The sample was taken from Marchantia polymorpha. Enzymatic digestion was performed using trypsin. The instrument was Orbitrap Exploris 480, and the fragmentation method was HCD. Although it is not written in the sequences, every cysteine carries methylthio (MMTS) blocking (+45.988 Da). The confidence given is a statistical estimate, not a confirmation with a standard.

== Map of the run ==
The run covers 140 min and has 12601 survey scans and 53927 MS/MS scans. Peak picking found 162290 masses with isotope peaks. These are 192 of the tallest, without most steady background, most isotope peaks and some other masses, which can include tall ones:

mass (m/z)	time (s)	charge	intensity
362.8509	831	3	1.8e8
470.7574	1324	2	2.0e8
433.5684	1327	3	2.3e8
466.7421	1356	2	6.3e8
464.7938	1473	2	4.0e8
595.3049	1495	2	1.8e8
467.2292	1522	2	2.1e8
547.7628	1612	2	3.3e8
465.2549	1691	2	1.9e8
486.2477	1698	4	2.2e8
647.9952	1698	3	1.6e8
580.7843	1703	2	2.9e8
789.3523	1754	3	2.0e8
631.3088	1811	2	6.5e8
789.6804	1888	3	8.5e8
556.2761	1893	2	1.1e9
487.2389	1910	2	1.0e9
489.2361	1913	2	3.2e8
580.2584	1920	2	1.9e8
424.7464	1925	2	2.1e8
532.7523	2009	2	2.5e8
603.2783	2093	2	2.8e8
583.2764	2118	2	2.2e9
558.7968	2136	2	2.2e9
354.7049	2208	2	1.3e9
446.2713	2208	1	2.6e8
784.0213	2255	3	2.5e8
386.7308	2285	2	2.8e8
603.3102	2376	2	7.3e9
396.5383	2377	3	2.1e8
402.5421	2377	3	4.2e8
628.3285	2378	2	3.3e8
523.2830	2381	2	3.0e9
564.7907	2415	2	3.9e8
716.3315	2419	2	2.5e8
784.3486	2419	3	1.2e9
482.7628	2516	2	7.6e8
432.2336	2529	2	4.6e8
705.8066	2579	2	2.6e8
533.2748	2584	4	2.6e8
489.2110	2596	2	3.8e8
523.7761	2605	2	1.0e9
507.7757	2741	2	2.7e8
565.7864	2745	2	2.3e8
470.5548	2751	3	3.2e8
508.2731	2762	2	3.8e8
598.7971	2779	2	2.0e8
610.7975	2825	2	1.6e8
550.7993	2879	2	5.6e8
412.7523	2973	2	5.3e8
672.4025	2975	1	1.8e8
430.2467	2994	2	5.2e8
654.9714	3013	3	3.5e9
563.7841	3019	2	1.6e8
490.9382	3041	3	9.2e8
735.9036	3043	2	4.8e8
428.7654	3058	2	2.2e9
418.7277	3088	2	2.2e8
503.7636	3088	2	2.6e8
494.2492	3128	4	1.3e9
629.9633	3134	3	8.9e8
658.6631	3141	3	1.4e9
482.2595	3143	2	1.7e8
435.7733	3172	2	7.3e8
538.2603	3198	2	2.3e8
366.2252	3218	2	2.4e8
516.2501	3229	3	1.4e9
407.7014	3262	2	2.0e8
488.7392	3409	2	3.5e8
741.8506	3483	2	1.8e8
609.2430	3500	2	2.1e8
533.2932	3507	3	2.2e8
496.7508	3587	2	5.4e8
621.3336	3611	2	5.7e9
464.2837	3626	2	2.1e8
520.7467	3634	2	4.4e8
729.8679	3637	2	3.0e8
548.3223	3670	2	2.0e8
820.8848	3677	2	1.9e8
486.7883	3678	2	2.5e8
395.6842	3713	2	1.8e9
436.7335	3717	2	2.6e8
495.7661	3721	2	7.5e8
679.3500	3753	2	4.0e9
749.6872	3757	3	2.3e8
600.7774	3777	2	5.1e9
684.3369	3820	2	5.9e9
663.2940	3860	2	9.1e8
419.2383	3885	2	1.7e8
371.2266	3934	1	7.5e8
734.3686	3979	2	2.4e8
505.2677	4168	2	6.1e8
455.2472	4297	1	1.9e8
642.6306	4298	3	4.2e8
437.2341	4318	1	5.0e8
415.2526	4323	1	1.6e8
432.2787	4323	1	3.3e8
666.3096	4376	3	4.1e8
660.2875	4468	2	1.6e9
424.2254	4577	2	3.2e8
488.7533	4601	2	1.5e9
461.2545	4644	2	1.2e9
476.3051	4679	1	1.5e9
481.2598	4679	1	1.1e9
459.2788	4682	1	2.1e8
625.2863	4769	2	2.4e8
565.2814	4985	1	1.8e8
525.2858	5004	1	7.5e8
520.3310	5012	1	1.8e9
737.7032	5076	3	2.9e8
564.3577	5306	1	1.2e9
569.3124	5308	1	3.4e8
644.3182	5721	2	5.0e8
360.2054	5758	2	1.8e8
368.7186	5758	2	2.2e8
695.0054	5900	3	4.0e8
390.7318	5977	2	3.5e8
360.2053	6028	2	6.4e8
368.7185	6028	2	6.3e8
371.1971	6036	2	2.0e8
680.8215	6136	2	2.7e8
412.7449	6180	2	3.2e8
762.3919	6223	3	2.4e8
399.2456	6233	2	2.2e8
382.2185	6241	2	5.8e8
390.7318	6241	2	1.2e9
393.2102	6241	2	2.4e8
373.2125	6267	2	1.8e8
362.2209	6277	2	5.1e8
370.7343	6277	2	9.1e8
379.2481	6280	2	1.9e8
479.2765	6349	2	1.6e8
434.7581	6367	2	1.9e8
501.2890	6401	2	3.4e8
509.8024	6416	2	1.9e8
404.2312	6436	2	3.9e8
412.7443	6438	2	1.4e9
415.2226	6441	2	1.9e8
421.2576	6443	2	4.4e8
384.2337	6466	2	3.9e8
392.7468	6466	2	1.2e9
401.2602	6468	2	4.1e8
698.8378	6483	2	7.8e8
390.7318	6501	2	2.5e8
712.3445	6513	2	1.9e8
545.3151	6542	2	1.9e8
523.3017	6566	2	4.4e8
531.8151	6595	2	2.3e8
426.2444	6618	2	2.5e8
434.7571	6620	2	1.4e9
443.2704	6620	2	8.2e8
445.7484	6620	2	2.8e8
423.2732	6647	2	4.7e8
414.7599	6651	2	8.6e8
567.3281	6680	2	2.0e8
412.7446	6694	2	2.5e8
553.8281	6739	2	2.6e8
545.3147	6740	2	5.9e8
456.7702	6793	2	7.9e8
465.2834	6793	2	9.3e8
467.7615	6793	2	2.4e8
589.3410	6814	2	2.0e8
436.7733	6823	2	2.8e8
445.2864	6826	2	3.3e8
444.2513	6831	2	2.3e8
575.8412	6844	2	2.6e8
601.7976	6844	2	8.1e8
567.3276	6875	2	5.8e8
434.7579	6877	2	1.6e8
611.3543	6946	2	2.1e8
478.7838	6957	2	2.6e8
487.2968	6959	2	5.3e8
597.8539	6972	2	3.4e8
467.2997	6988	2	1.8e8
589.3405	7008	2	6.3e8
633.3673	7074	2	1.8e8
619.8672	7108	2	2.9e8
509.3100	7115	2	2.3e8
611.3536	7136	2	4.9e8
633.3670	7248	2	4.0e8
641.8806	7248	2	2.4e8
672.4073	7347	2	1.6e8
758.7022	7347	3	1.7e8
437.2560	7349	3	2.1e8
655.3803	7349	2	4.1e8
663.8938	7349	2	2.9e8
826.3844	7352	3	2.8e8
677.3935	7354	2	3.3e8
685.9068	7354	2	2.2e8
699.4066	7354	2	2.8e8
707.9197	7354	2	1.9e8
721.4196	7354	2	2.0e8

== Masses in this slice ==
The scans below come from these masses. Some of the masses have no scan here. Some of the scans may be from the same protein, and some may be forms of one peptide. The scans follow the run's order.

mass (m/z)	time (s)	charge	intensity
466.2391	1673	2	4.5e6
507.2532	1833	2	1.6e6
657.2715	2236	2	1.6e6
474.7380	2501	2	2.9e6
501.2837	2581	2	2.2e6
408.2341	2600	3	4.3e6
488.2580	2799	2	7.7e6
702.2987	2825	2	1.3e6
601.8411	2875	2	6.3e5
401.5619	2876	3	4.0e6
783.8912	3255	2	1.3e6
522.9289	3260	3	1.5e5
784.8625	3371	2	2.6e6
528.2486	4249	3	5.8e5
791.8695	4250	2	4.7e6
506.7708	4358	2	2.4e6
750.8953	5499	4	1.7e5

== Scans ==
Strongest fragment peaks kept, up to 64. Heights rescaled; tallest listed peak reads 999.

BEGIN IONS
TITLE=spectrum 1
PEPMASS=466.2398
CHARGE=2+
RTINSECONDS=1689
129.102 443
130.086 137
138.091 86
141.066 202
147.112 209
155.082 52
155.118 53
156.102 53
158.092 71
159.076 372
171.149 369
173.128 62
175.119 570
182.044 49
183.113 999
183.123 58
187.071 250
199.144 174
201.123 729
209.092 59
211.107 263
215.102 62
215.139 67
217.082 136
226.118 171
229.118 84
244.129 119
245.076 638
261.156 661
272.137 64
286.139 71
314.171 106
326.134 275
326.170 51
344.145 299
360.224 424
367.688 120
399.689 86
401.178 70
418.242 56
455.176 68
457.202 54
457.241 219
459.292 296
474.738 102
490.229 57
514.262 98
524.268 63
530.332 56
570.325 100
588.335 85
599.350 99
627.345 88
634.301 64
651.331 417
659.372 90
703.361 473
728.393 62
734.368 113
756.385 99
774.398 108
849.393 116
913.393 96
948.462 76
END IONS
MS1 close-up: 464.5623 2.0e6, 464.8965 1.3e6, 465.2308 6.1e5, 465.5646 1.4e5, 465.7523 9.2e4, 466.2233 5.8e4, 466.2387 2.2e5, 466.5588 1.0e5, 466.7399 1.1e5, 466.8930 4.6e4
Best candidate: EVDEVVNK [firm]
From: Uncharacterized protein (Mp_4g15120, A0AAF6BA33)
Explained peaks:
| m/z | ion |
|---|---|
| 129.102 | y1-H2O |
| 130.086 | y1-NH3 |
| 147.112 | y1 |
| 201.123 | a2 |
| 211.107 | b2-H2O |
| 229.118 | b2 |
| 244.129 | y2-NH3 |
| 261.156 | y2 |
| 326.134 | b3-H2O |
| 344.145 | b3 |
| 360.224 | y3 |
| 455.176 | b4-H2O |
| 459.292 | y4 |
| 570.325 | y5-H2O |
| 588.335 | y5 |
| 703.361 | y6 |

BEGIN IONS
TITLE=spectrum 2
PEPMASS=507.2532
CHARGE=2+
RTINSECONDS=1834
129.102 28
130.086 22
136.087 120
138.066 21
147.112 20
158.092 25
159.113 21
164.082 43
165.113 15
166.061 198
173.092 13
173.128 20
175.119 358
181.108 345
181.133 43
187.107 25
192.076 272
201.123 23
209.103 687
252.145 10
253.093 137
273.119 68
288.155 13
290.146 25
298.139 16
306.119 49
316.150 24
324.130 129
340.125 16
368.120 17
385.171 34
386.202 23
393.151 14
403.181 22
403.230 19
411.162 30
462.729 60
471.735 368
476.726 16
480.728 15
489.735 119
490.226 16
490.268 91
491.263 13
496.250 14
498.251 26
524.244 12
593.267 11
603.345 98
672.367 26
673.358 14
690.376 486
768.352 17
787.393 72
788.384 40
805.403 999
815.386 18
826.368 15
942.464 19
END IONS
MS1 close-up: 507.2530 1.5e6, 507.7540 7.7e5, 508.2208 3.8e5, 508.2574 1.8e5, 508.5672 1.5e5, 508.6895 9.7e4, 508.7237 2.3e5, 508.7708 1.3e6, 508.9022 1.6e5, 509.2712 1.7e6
Best candidate: AHDSLSIDR [firm]
From: Uncharacterized protein (Mp_4g15120, A0AAF6BA33)
Explained peaks:
| m/z | ion |
|---|---|
| 158.092 | y1-NH3 |
| 173.128 | SL-CO internal |
| 175.119 | y1 |
| 181.108 | a2 |
| 201.123 | SL internal |
| 209.103 | b2 |
| 253.093 | HD internal |
| 273.119 | y2-NH3 |
| 288.155 | SLS internal |
| 290.146 | y2 |
| 298.139 | DSL-H2O internal |
| 306.119 | b3-H2O |
| 316.150 | DSL internal |
| 324.130 | b3 |
| 340.125 | HDS internal |
| 386.202 | y3-NH3 |
| 393.151 | b4-H2O |
| 403.181 | DSLS internal |
| 403.230 | y3 |
| 411.162 | b4 |
| 462.729 | y8-H2O++ |
| 471.735 | y8++ |
| 496.250 | a5 |
| 498.251 | precursor-H2O++ |
| 524.244 | b5 |
| 593.267 | b6-H2O |
| 603.345 | y5 |
| 672.367 | y6-H2O |
| 690.376 | y6 |
| 787.393 | y7-H2O |
| 788.384 | y7-NH3 |
| 805.403 | y7 |
| 942.464 | y8 |

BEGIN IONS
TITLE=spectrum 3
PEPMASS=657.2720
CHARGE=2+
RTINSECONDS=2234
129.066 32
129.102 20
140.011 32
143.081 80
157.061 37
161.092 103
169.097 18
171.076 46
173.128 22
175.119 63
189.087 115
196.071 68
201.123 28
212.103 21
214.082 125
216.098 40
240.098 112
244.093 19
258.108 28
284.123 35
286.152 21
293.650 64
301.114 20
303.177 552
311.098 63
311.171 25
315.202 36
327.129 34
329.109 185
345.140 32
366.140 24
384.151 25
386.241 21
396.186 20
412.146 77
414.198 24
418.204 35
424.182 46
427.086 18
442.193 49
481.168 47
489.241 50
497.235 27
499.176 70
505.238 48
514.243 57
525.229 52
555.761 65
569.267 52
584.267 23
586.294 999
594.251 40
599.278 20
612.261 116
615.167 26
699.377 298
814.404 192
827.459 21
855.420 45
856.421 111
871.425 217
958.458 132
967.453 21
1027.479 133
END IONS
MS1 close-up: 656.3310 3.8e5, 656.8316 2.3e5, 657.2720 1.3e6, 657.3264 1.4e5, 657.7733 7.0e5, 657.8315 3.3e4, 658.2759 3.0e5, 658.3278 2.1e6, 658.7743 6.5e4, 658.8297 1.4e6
Best candidate: STS[+79.9663]SGDLPADQR [firm]
From: Uncharacterized protein (Mp_4g15120, A0AAF6BA33)
Explained peaks:
| m/z | ion |
|---|---|
| 161.092 | a2 |
| 169.097 | PA internal |
| 171.076 | b2-H2O |
| 175.119 | y1 |
| 189.087 | b2 |
| 216.098 | DQ-CO internal |
| 244.093 | DQ internal |
| 258.108 | b3-H3PO4 |
| 284.123 | PAD internal |
| 286.152 | y2-NH3 |
| 303.177 | y2 |
| 345.140 | b4-H3PO4 |
| 418.204 | y3 |
| 427.086 | S[+79.9663]SGD internal |
| 489.241 | y4 |
| 514.243 | y10-H3PO4++ |
| 569.267 | y5-NH3 |
| 586.294 | y5 |
| 615.167 | b6 |
| 699.377 | y6 |
| 814.404 | y7 |
| 871.425 | y8 |
| 958.458 | y9 |
| 1027.479 | y10-H3PO4 |

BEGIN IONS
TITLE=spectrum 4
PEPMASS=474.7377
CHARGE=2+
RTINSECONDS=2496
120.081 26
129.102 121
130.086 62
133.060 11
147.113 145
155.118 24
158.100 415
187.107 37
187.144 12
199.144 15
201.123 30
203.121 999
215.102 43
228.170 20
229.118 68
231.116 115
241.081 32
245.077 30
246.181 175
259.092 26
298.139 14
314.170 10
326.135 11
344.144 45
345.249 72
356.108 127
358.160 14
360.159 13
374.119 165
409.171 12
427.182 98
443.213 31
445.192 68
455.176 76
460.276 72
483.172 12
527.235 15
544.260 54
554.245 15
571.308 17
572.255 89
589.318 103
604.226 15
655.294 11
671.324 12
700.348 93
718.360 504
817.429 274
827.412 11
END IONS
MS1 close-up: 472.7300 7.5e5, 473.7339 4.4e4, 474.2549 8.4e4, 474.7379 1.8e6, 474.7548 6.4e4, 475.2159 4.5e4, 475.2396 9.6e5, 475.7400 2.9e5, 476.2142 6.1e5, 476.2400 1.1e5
Best candidate: MVEEDVVK [firm]
From: Uncharacterized protein (Mp_4g15120, A0AAF6BA33)
Explained peaks:
| m/z | ion |
|---|---|
| 129.102 | y1-H2O |
| 130.086 | y1-NH3 |
| 147.113 | y1 |
| 187.107 | DV-CO internal |
| 199.144 | VV internal |
| 201.123 | VE-CO internal |
| 203.121 | a2 |
| 215.102 | DV internal |
| 228.170 | y2-H2O |
| 229.118 | VE internal |
| 231.116 | b2 |
| 241.081 | EE-H2O internal |
| 245.077 | ED internal |
| 246.181 | y2 |
| 259.092 | EE internal |
| 314.170 | DVV internal |
| 326.135 | EDV-H2O internal |
| 344.144 | EDV internal |
| 345.249 | y3 |
| 356.108 | EED-H2O internal |
| 358.160 | VEE internal |
| 360.159 | b3 |
| 374.119 | EED internal |
| 443.213 | EDVV internal |
| 460.276 | y4 |
| 571.308 | y5-H2O |
| 589.318 | y5 |
| 604.226 | b5 |
| 700.348 | y6-H2O |
| 718.360 | y6 |
| 817.429 | y7 |

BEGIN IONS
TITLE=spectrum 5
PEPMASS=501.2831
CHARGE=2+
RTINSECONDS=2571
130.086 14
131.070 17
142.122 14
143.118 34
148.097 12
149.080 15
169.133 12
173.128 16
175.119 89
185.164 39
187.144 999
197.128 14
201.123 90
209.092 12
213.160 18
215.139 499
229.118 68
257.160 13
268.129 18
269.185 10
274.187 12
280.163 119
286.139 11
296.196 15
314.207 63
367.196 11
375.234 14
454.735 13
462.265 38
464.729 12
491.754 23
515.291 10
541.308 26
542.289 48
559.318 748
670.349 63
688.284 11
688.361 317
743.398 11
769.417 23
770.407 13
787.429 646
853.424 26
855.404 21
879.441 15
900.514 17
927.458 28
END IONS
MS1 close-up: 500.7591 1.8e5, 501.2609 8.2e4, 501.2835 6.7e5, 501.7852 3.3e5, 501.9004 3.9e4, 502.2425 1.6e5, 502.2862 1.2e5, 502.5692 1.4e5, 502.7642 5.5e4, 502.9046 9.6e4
Best candidate: TLVEPSTVR [firm]
From: Uncharacterized protein (Mp_4g15120, A0AAF6BA33)
Explained peaks:
| m/z | ion |
|---|---|
| 173.128 | TV-CO internal |
| 175.119 | y1 |
| 185.164 | LV-CO internal |
| 187.144 | a2 |
| 197.128 | b2-H2O |
| 201.123 | TV internal |
| 213.160 | LV internal |
| 215.139 | b2 |
| 229.118 | VE internal |
| 257.160 | y2-NH3 |
| 268.129 | PST-H2O internal |
| 274.187 | y2 |
| 280.163 | y5++ |
| 286.139 | PST internal |
| 296.196 | b3-H2O |
| 314.207 | b3 |
| 375.234 | y3 |
| 462.265 | y4 |
| 541.308 | y5-H2O |
| 542.289 | y5-NH3 |
| 559.318 | y5 |
| 670.349 | y6-H2O |
| 688.361 | y6 |
| 769.417 | y7-H2O |
| 770.407 | y7-NH3 |
| 787.429 | y7 |
| 900.514 | y8 |

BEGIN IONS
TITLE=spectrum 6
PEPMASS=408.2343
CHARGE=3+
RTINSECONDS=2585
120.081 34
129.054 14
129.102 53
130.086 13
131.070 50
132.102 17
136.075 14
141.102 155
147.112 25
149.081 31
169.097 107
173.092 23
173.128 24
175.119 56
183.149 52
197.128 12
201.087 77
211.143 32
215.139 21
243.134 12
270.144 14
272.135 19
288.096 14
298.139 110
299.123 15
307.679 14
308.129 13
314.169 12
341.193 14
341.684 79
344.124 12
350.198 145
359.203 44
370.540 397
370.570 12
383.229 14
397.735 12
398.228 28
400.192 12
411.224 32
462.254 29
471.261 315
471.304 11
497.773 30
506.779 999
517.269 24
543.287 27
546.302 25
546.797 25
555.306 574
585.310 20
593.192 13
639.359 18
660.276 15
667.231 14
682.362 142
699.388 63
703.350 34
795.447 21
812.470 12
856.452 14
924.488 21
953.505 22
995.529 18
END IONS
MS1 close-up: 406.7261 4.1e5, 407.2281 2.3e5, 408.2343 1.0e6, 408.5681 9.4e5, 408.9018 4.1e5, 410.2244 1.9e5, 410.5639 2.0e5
Best candidate: LPAELPSRPSR [firm]
From: Uncharacterized protein (Mp_4g15120, A0AAF6BA33)
Explained peaks:
| m/z | ion |
|---|---|
| 141.102 | PA-CO internal |
| 169.097 | PA internal |
| 173.092 | AE-CO internal |
| 175.119 | y1 |
| 183.149 | a2 |
| 201.087 | AE internal |
| 211.143 | b2 |
| 215.139 | EL-CO internal |
| 243.134 | EL internal |
| 298.139 | PAE internal |
| 314.169 | AEL internal |
| 341.193 | y3-H2O |
| 341.684 | y6-NH3++ |
| 350.198 | y6++ |
| 359.203 | y3 |
| 370.540 | y10+++ |
| 383.229 | a4 |
| 397.735 | y7-H2O++ |
| 398.228 | y7-NH3++ |
| 411.224 | b4 |
| 462.254 | y8-H2O++ |
| 471.261 | y8++ |
| 497.773 | y9-H2O++ |
| 506.779 | y9++ |
| 546.302 | y10-H2O++ |
| 546.797 | y10-NH3++ |
| 555.306 | y10++ |
| 585.310 | y5-NH3 |
| 682.362 | y6-NH3 |
| 699.388 | y6 |
| 795.447 | y7-NH3 |
| 812.470 | y7 |
| 924.488 | y8-NH3 |
| 995.529 | y9-NH3 |

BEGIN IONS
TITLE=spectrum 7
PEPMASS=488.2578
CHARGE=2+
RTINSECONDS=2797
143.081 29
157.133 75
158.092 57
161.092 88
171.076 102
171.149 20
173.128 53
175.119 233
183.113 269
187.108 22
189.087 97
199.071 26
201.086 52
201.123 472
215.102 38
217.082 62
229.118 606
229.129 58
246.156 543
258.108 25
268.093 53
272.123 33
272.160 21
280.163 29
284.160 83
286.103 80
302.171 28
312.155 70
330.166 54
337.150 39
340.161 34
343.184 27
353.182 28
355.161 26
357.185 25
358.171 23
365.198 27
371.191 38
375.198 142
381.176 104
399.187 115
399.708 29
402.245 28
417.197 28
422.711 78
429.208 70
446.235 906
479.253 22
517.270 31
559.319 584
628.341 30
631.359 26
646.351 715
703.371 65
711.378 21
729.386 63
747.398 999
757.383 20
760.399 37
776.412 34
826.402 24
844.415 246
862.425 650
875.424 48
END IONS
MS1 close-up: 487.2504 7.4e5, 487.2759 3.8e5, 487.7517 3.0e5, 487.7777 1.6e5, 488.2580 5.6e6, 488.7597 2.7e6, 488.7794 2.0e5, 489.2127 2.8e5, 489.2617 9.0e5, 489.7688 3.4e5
Best candidate: LDTSIAEAR [firm]
From: Uncharacterized protein (Mp_4g15120, A0AAF6BA33)
Explained peaks:
| m/z | ion |
|---|---|
| 158.092 | y1-NH3 |
| 161.092 | TS-CO internal |
| 171.076 | TS-H2O internal |
| 175.119 | y1 |
| 189.087 | TS internal |
| 199.071 | DT-H2O internal |
| 201.086 | AE internal |
| 201.123 | a2 |
| 217.082 | DT internal |
| 229.118 | b2 |
| 229.129 | y2-NH3 |
| 246.156 | y2 |
| 272.123 | AEA internal |
| 272.160 | SIA internal |
| 280.163 | y5++ |
| 302.171 | a3 |
| 312.155 | b3-H2O |
| 330.166 | b3 |
| 357.185 | y3-H2O |
| 358.171 | y3-NH3 |
| 365.198 | y7-H2O++ |
| 375.198 | y3 |
| 399.187 | b4-H2O |
| 417.197 | b4 |
| 422.711 | y8-H2O++ |
| 429.208 | y4-NH3 |
| 446.235 | y4 |
| 479.253 | precursor-H2O++ |
| 559.319 | y5 |
| 628.341 | y6-H2O |
| 646.351 | y6 |
| 729.386 | y7-H2O |
| 747.398 | y7 |
| 844.415 | y8-H2O |
| 862.425 | y8 |

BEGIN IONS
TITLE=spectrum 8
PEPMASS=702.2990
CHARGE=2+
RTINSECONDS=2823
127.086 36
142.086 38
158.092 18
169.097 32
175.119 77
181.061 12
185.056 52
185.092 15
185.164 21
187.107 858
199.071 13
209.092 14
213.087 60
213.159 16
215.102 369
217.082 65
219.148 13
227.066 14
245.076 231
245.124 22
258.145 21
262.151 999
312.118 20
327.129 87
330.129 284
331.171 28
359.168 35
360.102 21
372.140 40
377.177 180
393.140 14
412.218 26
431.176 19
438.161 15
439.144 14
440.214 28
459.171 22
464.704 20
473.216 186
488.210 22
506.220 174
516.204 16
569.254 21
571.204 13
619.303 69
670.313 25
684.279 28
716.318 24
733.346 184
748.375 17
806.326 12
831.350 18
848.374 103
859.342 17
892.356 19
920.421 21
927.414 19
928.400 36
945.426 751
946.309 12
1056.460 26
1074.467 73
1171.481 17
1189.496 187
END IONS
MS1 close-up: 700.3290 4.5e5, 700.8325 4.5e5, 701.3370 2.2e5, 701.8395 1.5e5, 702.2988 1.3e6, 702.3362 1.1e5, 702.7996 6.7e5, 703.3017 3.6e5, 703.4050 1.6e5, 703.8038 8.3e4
Best candidate: DVDEPDNIEN[+0.9840]SR [firm]
From: Uncharacterized protein (Mp_4g15120, A0AAF6BA33)
Explained peaks:
| m/z | ion |
|---|---|
| 158.092 | y1-NH3 |
| 175.119 | y1 |
| 185.092 | PD-CO internal |
| 187.107 | a2 |
| 213.087 | PD internal |
| 215.102 | b2 |
| 217.082 | DE-CO internal |
| 227.066 | DE-H2O internal |
| 245.076 | DE internal |
| 245.124 | y2-NH3 |
| 262.151 | y2 |
| 312.118 | b3-H2O |
| 327.129 | PDN internal |
| 330.129 | b3 |
| 359.168 | y3-H2O |
| 377.177 | y3 |
| 431.176 | a4 |
| 440.214 | PDNI internal |
| 459.171 | b4 |
| 464.704 | y8-NH3++ |
| 473.216 | y8++ |
| 488.210 | y4-H2O |
| 506.220 | y4 |
| 569.254 | PDNIE internal |
| 619.303 | y5 |
| 684.279 | PDNIEN[+0.9840] internal |
| 716.318 | y6-NH3 |
| 733.346 | y6 |
| 831.350 | y7-NH3 |
| 848.374 | y7 |
| 927.414 | y8-H2O |
| 928.400 | y8-NH3 |
| 945.426 | y8 |
| 1056.460 | y9-H2O |
| 1074.467 | y9 |
| 1171.481 | y10-H2O |
| 1189.496 | y10 |

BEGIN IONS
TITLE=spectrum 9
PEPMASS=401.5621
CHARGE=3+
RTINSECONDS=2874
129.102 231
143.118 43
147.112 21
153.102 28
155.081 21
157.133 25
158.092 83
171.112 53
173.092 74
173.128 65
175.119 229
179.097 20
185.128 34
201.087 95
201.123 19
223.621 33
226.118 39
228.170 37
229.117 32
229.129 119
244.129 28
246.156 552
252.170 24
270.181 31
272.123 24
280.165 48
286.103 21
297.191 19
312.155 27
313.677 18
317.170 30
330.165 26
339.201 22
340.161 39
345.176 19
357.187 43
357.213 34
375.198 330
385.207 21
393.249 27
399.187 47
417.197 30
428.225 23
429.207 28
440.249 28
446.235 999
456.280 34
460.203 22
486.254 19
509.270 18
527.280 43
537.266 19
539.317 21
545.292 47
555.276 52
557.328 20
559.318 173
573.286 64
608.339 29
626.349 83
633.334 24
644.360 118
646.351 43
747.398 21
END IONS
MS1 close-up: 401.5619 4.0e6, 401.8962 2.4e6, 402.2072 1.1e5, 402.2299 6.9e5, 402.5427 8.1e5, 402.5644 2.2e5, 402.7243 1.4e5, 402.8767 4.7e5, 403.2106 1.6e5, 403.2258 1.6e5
Relative to scan 7, this peptide measures about 227.16 Da heavier. Recurring here: that scan's y1, y2, y3, y4, y5, y5++, y6 and y7. Moved by the same mass: that scan's b2 to 456.280 (b4 here), b3 to 557.328 (b5 here), b4 to 644.360 (b6 here).
Best candidate: VKLDTSIAEAR [firm]
From: Uncharacterized protein (Mp_4g15120, A0AAF6BA33)
Explained peaks:
| m/z | ion |
|---|---|
| 157.133 | IA-CO internal |
| 158.092 | y1-NH3 |
| 173.092 | AE-CO internal |
| 173.128 | SI-CO internal |
| 175.119 | y1 |
| 179.097 | y3-H2O++ |
| 185.128 | IA internal |
| 201.087 | AE internal |
| 201.123 | SI internal |
| 223.621 | y4++ |
| 228.170 | b2 |
| 229.117 | LD internal |
| 229.129 | y2-NH3 |
| 246.156 | y2 |
| 272.123 | AEA internal |
| 280.165 | y5++ |
| 312.155 | LDT-H2O internal |
| 313.677 | b6-H2O++ |
| 330.165 | LDT internal |
| 357.187 | y3-H2O |
| 357.213 | KLD internal |
| 375.198 | y3 |
| 385.207 | IAEA internal |
| 417.197 | LDTS internal |
| 428.225 | y4-H2O |
| 429.207 | y4-NH3 |
| 446.235 | y4 |
| 456.280 | b4 |
| 539.317 | b5-H2O |
| 557.328 | b5 |
| 559.318 | y5 |
| 626.349 | b6-H2O |
| 644.360 | b6 |
| 646.351 | y6 |
| 747.398 | y7 |

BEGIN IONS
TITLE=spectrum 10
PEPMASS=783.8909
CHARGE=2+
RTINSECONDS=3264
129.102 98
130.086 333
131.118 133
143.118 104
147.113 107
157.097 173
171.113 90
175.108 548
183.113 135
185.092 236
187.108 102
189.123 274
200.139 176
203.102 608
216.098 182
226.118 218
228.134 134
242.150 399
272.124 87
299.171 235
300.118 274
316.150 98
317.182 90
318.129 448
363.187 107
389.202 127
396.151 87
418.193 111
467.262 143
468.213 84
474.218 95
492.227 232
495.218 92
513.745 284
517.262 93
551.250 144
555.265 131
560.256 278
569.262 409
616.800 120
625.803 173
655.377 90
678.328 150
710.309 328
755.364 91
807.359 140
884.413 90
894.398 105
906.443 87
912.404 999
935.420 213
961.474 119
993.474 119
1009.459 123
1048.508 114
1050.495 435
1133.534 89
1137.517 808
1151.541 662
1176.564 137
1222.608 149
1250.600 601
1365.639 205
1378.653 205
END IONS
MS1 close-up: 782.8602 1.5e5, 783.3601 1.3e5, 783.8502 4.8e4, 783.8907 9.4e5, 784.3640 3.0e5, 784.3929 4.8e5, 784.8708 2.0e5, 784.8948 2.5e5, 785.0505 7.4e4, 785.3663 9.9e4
Best candidate: TTSQVEHEPQLQVA [firm]
From: Uncharacterized protein (Mp_4g15120, A0AAF6BA33)
Explained peaks:
| m/z | ion |
|---|---|
| 171.113 | y2-H2O |
| 175.108 | a2 |
| 185.092 | b2-H2O |
| 189.123 | y2 |
| 200.139 | QV-CO internal |
| 203.102 | b2 |
| 216.098 | SQ internal |
| 226.118 | PQ internal |
| 228.134 | QV internal |
| 242.150 | QL internal |
| 272.124 | b3-H2O |
| 299.171 | y3-H2O |
| 317.182 | y3 |
| 396.151 | EHE internal |
| 418.193 | b4 |
| 467.262 | PQLQ internal |
| 495.218 | VEHE internal |
| 517.262 | b5 |
| 560.256 | b10-H2O++ |
| 569.262 | b10++ |
| 616.800 | b11-H2O++ |
| 625.803 | b11++ |
| 655.377 | y6 |
| 884.413 | a8 |
| 894.398 | b8-H2O |
| 912.404 | b8 |
| 1009.459 | b9 |
| 1137.517 | b10 |
| 1222.608 | a11 |
| 1250.600 | b11 |
| 1378.653 | b12 |

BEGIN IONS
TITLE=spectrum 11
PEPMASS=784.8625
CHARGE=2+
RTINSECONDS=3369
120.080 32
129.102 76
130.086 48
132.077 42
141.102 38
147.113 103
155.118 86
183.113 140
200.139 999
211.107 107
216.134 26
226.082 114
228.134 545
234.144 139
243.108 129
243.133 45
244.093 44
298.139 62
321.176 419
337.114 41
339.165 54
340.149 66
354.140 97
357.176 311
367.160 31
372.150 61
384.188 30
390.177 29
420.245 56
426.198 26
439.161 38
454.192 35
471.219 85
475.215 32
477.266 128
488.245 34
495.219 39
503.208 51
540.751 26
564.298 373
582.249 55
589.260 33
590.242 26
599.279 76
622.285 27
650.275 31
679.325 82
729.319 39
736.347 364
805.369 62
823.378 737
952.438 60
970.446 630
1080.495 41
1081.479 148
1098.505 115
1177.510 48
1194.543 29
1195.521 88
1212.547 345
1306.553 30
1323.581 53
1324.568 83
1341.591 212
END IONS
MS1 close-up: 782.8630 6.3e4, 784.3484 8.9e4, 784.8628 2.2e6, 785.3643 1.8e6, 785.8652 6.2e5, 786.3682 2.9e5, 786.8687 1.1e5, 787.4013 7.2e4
Best candidate: NLENQFSGDSGVSSK [firm]
From: Uncharacterized protein (Mp_4g15120, A0AAF6BA33)
Explained peaks:
| m/z | ion |
|---|---|
| 120.080 | Imm-F |
| 129.102 | y1-H2O |
| 130.086 | y1-NH3 |
| 147.113 | y1 |
| 200.139 | a2 |
| 211.107 | b2-NH3 |
| 216.134 | y2-H2O |
| 226.082 | EN-H2O internal |
| 228.134 | b2 |
| 234.144 | y2 |
| 243.108 | NQ internal |
| 243.133 | LE internal |
| 244.093 | EN internal |
| 321.176 | y3 |
| 339.165 | b3-H2O |
| 340.149 | b3-NH3 |
| 354.140 | ENQ-H2O internal |
| 357.176 | b3 |
| 372.150 | ENQ internal |
| 390.177 | NQF internal |
| 420.245 | y4 |
| 454.192 | b4-NH3 |
| 471.219 | b4 |
| 477.266 | y5 |
| 540.751 | y11-H2O++ |
| 564.298 | y6 |
| 582.249 | b5-NH3 |
| 599.279 | b5 |
| 679.325 | y7 |
| 729.319 | b6-NH3 |
| 736.347 | y8 |
| 805.369 | y9-H2O |
| 823.378 | y9 |
| 952.438 | y10-H2O |
| 970.446 | y10 |
| 1080.495 | y11-H2O |
| 1081.479 | y11-NH3 |
| 1098.505 | y11 |
| 1194.543 | y12-H2O |
| 1195.521 | y12-NH3 |
| 1212.547 | y12 |
| 1323.581 | y13-H2O |
| 1324.568 | y13-NH3 |
| 1341.591 | y13 |

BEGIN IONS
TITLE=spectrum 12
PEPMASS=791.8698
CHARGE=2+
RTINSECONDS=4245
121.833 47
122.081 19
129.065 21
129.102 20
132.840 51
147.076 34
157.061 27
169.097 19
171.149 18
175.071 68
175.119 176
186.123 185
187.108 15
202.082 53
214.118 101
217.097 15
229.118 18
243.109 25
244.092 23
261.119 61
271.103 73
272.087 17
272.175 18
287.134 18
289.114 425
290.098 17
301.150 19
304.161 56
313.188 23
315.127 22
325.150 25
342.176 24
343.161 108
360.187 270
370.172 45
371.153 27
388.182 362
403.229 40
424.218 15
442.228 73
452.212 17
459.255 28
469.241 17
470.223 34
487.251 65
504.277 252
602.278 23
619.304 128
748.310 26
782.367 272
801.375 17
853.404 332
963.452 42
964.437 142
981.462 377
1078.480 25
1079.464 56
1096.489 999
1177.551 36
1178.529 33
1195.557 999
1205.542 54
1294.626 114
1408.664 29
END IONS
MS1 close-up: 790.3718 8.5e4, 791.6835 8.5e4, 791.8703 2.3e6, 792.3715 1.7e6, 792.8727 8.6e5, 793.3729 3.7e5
Best candidate: SSNVVDQAYDTVER [firm]
From: Uncharacterized protein (Mp_4g15120, A0AAF6BA33)
Explained peaks:
| m/z | ion |
|---|---|
| 147.076 | a2 |
| 157.061 | b2-H2O |
| 175.071 | b2 |
| 175.119 | y1 |
| 186.123 | NV-CO internal |
| 202.082 | SN internal |
| 214.118 | NV internal |
| 229.118 | VE internal |
| 244.092 | DQ internal |
| 261.119 | a3 |
| 271.103 | b3-H2O |
| 272.087 | b3-NH3 |
| 287.134 | y2-NH3 |
| 289.114 | b3 |
| 301.150 | SNV internal |
| 304.161 | y2 |
| 313.188 | NVV internal |
| 315.127 | DQA internal |
| 343.161 | VDQ internal |
| 360.187 | a4 |
| 370.172 | b4-H2O |
| 371.153 | b4-NH3 |
| 388.182 | b4 |
| 403.229 | y3 |
| 442.228 | VVDQ internal |
| 459.255 | a5 |
| 469.241 | b5-H2O |
| 470.223 | b5-NH3 |
| 487.251 | b5 |
| 504.277 | y4 |
| 602.278 | b6 |
| 619.304 | y5 |
| 782.367 | y6 |
| 801.375 | b8 |
| 853.404 | y7 |
| 963.452 | y8-H2O |
| 964.437 | b9 |
| 981.462 | y8 |
| 1078.480 | y9-H2O |
| 1079.464 | b10 |
| 1096.489 | y9 |
| 1177.551 | y10-H2O |
| 1178.529 | y10-NH3 |
| 1195.557 | y10 |
| 1294.626 | y11 |
| 1408.664 | y12 |

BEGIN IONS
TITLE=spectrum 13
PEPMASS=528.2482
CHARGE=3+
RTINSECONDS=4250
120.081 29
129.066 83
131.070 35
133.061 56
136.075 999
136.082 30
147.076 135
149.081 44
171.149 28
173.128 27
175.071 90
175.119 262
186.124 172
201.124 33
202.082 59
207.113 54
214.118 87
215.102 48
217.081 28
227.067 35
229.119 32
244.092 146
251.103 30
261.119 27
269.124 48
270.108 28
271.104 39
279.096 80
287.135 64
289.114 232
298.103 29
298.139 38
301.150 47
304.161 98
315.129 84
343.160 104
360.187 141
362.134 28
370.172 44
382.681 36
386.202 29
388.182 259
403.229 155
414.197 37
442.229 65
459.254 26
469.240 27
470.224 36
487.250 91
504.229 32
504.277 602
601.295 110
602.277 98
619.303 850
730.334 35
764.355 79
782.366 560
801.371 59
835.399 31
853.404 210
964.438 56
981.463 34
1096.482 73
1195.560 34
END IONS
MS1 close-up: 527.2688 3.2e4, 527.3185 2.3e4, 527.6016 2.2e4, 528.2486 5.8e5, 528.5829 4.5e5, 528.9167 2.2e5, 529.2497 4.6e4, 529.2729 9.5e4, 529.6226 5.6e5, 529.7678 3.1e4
The same neutral mass as scan 12, in a different charge state and at about the same time. Shared peaks include that scan's y3, y4, y5, y6, y7, y8, y9 and y10.
Best candidate: SSNVVDQAYDTVER [firm]
From: Uncharacterized protein (Mp_4g15120, A0AAF6BA33)
Explained peaks:
| m/z | ion |
|---|---|
| 136.075 | Imm-Y |
| 147.076 | a2 |
| 173.128 | TV-CO internal |
| 175.071 | b2 |
| 175.119 | y1 |
| 186.124 | NV-CO internal |
| 201.124 | TV internal |
| 202.082 | SN internal |
| 214.118 | NV internal |
| 215.102 | VD internal |
| 217.081 | DT internal |
| 229.119 | VE internal |
| 244.092 | DQ internal |
| 251.103 | YD-CO internal |
| 261.119 | a3 |
| 271.104 | b3-H2O |
| 279.096 | YD internal |
| 287.135 | y2-NH3 |
| 289.114 | b3 |
| 301.150 | y5-H2O++ |
| 304.161 | y2 |
| 315.129 | DQA internal |
| 343.160 | VDQ internal |
| 360.187 | a4 |
| 370.172 | b4-H2O |
| 382.681 | y6-H2O++ |
| 386.202 | y3-NH3 |
| 388.182 | b4 |
| 403.229 | y3 |
| 414.197 | VDQA internal |
| 442.229 | VVDQ internal |
| 459.254 | a5 |
| 469.240 | b5-H2O |
| 470.224 | b5-NH3 |
| 487.250 | b5 |
| 504.277 | y4 |
| 601.295 | y5-H2O |
| 602.277 | b6 |
| 619.303 | y5 |
| 730.334 | b7 |
| 764.355 | y6-H2O |
| 782.366 | y6 |
| 801.371 | b8 |
| 835.399 | y7-H2O |
| 853.404 | y7 |
| 964.438 | b9 |
| 981.463 | y8 |
| 1096.482 | y9 |
| 1195.560 | y10 |

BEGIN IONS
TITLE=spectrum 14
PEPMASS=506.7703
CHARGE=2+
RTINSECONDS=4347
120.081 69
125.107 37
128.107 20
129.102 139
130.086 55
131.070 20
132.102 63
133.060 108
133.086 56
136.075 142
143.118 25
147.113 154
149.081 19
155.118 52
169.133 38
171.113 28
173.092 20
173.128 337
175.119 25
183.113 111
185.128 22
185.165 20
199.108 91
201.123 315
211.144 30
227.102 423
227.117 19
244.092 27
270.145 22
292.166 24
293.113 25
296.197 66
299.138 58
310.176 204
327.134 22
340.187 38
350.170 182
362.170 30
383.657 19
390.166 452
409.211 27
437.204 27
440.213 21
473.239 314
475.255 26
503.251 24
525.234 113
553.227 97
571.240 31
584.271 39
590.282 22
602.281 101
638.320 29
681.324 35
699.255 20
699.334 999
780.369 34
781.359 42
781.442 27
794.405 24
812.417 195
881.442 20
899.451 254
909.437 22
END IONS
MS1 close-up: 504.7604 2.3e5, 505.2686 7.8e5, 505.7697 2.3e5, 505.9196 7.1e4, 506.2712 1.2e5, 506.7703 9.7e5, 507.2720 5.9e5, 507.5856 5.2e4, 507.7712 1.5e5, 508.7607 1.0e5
Best candidate: LSLPEYYK [firm]
From: Uncharacterized protein (Mp_4g15120, A0AAF6BA33)
Explained peaks:
| m/z | ion |
|---|---|
| 129.102 | y1-H2O |
| 130.086 | y1-NH3 |
| 136.075 | Imm-Y |
| 147.113 | y1 |
| 173.128 | a2 |
| 183.113 | b2-H2O |
| 199.108 | PE-CO internal |
| 201.123 | b2 |
| 211.144 | LP internal |
| 227.102 | PE internal |
| 292.166 | y2-H2O |
| 293.113 | EY internal |
| 296.197 | b3-H2O |
| 299.138 | YY-CO internal |
| 310.176 | y2 |
| 327.134 | YY internal |
| 340.187 | LPE internal |
| 350.170 | y5++ |
| 390.166 | PEY internal |
| 473.239 | y3 |
| 503.251 | LPEY internal |
| 553.227 | PEYY internal |
| 584.271 | y4-H2O |
| 602.281 | y4 |
| 681.324 | y5-H2O |
| 699.334 | y5 |
| 794.405 | y6-H2O |
| 812.417 | y6 |
| 881.442 | y7-H2O |
| 899.451 | y7 |

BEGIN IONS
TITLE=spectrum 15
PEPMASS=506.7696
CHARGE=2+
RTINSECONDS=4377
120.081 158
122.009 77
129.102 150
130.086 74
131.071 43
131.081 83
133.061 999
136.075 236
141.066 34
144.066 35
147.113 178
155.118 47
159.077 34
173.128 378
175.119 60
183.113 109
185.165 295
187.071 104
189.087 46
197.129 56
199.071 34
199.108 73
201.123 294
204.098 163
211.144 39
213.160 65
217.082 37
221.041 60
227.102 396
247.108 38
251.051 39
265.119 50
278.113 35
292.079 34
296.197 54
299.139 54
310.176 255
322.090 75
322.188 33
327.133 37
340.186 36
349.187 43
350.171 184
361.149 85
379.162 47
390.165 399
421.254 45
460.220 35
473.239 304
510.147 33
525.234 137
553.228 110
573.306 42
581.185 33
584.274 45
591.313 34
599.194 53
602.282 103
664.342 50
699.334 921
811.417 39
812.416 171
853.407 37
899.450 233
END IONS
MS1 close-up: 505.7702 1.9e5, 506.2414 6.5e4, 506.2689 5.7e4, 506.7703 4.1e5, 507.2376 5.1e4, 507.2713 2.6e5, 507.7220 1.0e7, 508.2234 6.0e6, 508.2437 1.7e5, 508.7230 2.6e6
Same precursor as scan 14 and at about the same time. Recurring here: that scan's y1, y2, y3, y4, y5, y5++, y6 and y7.
Best candidate: LSLPEYYK [firm]
From: Uncharacterized protein (Mp_4g15120, A0AAF6BA33)
Explained peaks:
| m/z | ion |
|---|---|
| 129.102 | y1-H2O |
| 130.086 | y1-NH3 |
| 136.075 | Imm-Y |
| 147.113 | y1 |
| 173.128 | a2 |
| 183.113 | b2-H2O |
| 199.108 | PE-CO internal |
| 201.123 | b2 |
| 211.144 | LP internal |
| 227.102 | PE internal |
| 296.197 | b3-H2O |
| 299.139 | YY-CO internal |
| 310.176 | y2 |
| 327.133 | YY internal |
| 340.186 | LPE internal |
| 350.171 | y5++ |
| 390.165 | PEY internal |
| 473.239 | y3 |
| 553.228 | PEYY internal |
| 584.274 | y4-H2O |
| 602.282 | y4 |
| 699.334 | y5 |
| 812.416 | y6 |
| 899.450 | y7 |

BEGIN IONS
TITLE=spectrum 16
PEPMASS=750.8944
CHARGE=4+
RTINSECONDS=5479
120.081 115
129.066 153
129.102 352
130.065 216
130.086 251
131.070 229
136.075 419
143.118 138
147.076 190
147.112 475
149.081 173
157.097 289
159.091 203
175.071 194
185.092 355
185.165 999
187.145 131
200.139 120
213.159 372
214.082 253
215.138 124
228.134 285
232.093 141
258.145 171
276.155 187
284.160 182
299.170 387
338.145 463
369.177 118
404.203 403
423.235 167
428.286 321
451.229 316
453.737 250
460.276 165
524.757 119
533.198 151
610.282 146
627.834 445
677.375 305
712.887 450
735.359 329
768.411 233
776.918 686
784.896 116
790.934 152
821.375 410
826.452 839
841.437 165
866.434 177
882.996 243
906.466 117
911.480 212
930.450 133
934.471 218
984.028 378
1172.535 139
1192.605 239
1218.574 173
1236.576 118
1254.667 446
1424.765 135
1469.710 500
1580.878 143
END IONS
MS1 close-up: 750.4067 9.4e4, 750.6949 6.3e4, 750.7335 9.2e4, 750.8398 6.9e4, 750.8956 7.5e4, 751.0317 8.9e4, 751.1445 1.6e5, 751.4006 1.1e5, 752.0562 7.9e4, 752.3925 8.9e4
Best candidate: AEHLPESGLNSTIVQAVPERPISDALEK [firm]
From: Uncharacterized protein (Mp_4g15120, A0AAF6BA33)
Explained peaks:
| m/z | ion |
|---|---|
| 129.102 | y1-H2O |
| 130.086 | y1-NH3 |
| 147.112 | y1 |
| 185.165 | IV-CO internal |
| 187.145 | TI-CO internal |
| 200.139 | LN-CO internal |
| 213.159 | IV internal |
| 215.138 | TI internal |
| 228.134 | LN internal |
| 258.145 | y2-H2O |
| 276.155 | y2 |
| 299.170 | VQA internal |
| 338.145 | b3 |
| 423.235 | a4 |
| 451.229 | b4 |
| 460.276 | y4 |
| 524.757 | b10++ |
| 610.282 | b12-NH3++ |
| 627.834 | y11++ |
| 677.375 | y12++ |
| 712.887 | y13++ |
| 768.411 | y14-NH3++ |
| 776.918 | y14++ |
| 821.375 | b8 |
| 826.452 | y15++ |
| 882.996 | y16++ |
| 906.466 | a9 |
| 934.471 | b9 |
| 1218.574 | b12-H2O |
| 1236.576 | b12 |
| 1254.667 | y11 |
| 1424.765 | y13 |

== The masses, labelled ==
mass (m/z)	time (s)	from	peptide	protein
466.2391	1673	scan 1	EVDEVVNK	Uncharacterized protein (A0AAF6BA33)
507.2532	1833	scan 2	AHDSLSIDR	Uncharacterized protein (A0AAF6BA33)
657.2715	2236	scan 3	STS[+79.9663]SGDLPADQR	Uncharacterized protein (A0AAF6BA33)
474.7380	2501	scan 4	MVEEDVVK	Uncharacterized protein (A0AAF6BA33)
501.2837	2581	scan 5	TLVEPSTVR	Uncharacterized protein (A0AAF6BA33)
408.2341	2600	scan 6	LPAELPSRPSR	Uncharacterized protein (A0AAF6BA33)
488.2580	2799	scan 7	LDTSIAEAR	Uncharacterized protein (A0AAF6BA33)
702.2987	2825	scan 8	DVDEPDNIEN[+0.9840]SR	Uncharacterized protein (A0AAF6BA33)
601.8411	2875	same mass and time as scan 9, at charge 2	VKLDTSIAEAR	Uncharacterized protein (A0AAF6BA33)
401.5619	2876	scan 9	VKLDTSIAEAR	Uncharacterized protein (A0AAF6BA33)
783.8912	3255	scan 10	TTSQVEHEPQLQVA	Uncharacterized protein (A0AAF6BA33)
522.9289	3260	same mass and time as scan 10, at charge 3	TTSQVEHEPQLQVA	Uncharacterized protein (A0AAF6BA33)
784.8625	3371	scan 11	NLENQFSGDSGVSSK	Uncharacterized protein (A0AAF6BA33)
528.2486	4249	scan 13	SSNVVDQAYDTVER	Uncharacterized protein (A0AAF6BA33)
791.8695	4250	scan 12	SSNVVDQAYDTVER	Uncharacterized protein (A0AAF6BA33)
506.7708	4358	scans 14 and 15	LSLPEYYK	Uncharacterized protein (A0AAF6BA33)
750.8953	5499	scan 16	AEHLPESGLNSTIVQAVPERPISDALEK	Uncharacterized protein (A0AAF6BA33)

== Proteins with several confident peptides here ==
- Scans 1, 2, 3, 4, 5, 6, 7, 8, 9, 10, 11, 12, 13, 14, 15 and 16: 14 peptides of Uncharacterized protein (Mp_4g15120, A0AAF6BA33). These scans cover residues 112-120, 274-288, 299-318, 413-420, 427-437, 497-504, 539-552, 593-606, 612-620, 772-794 and 819-846 of its 1483 residues.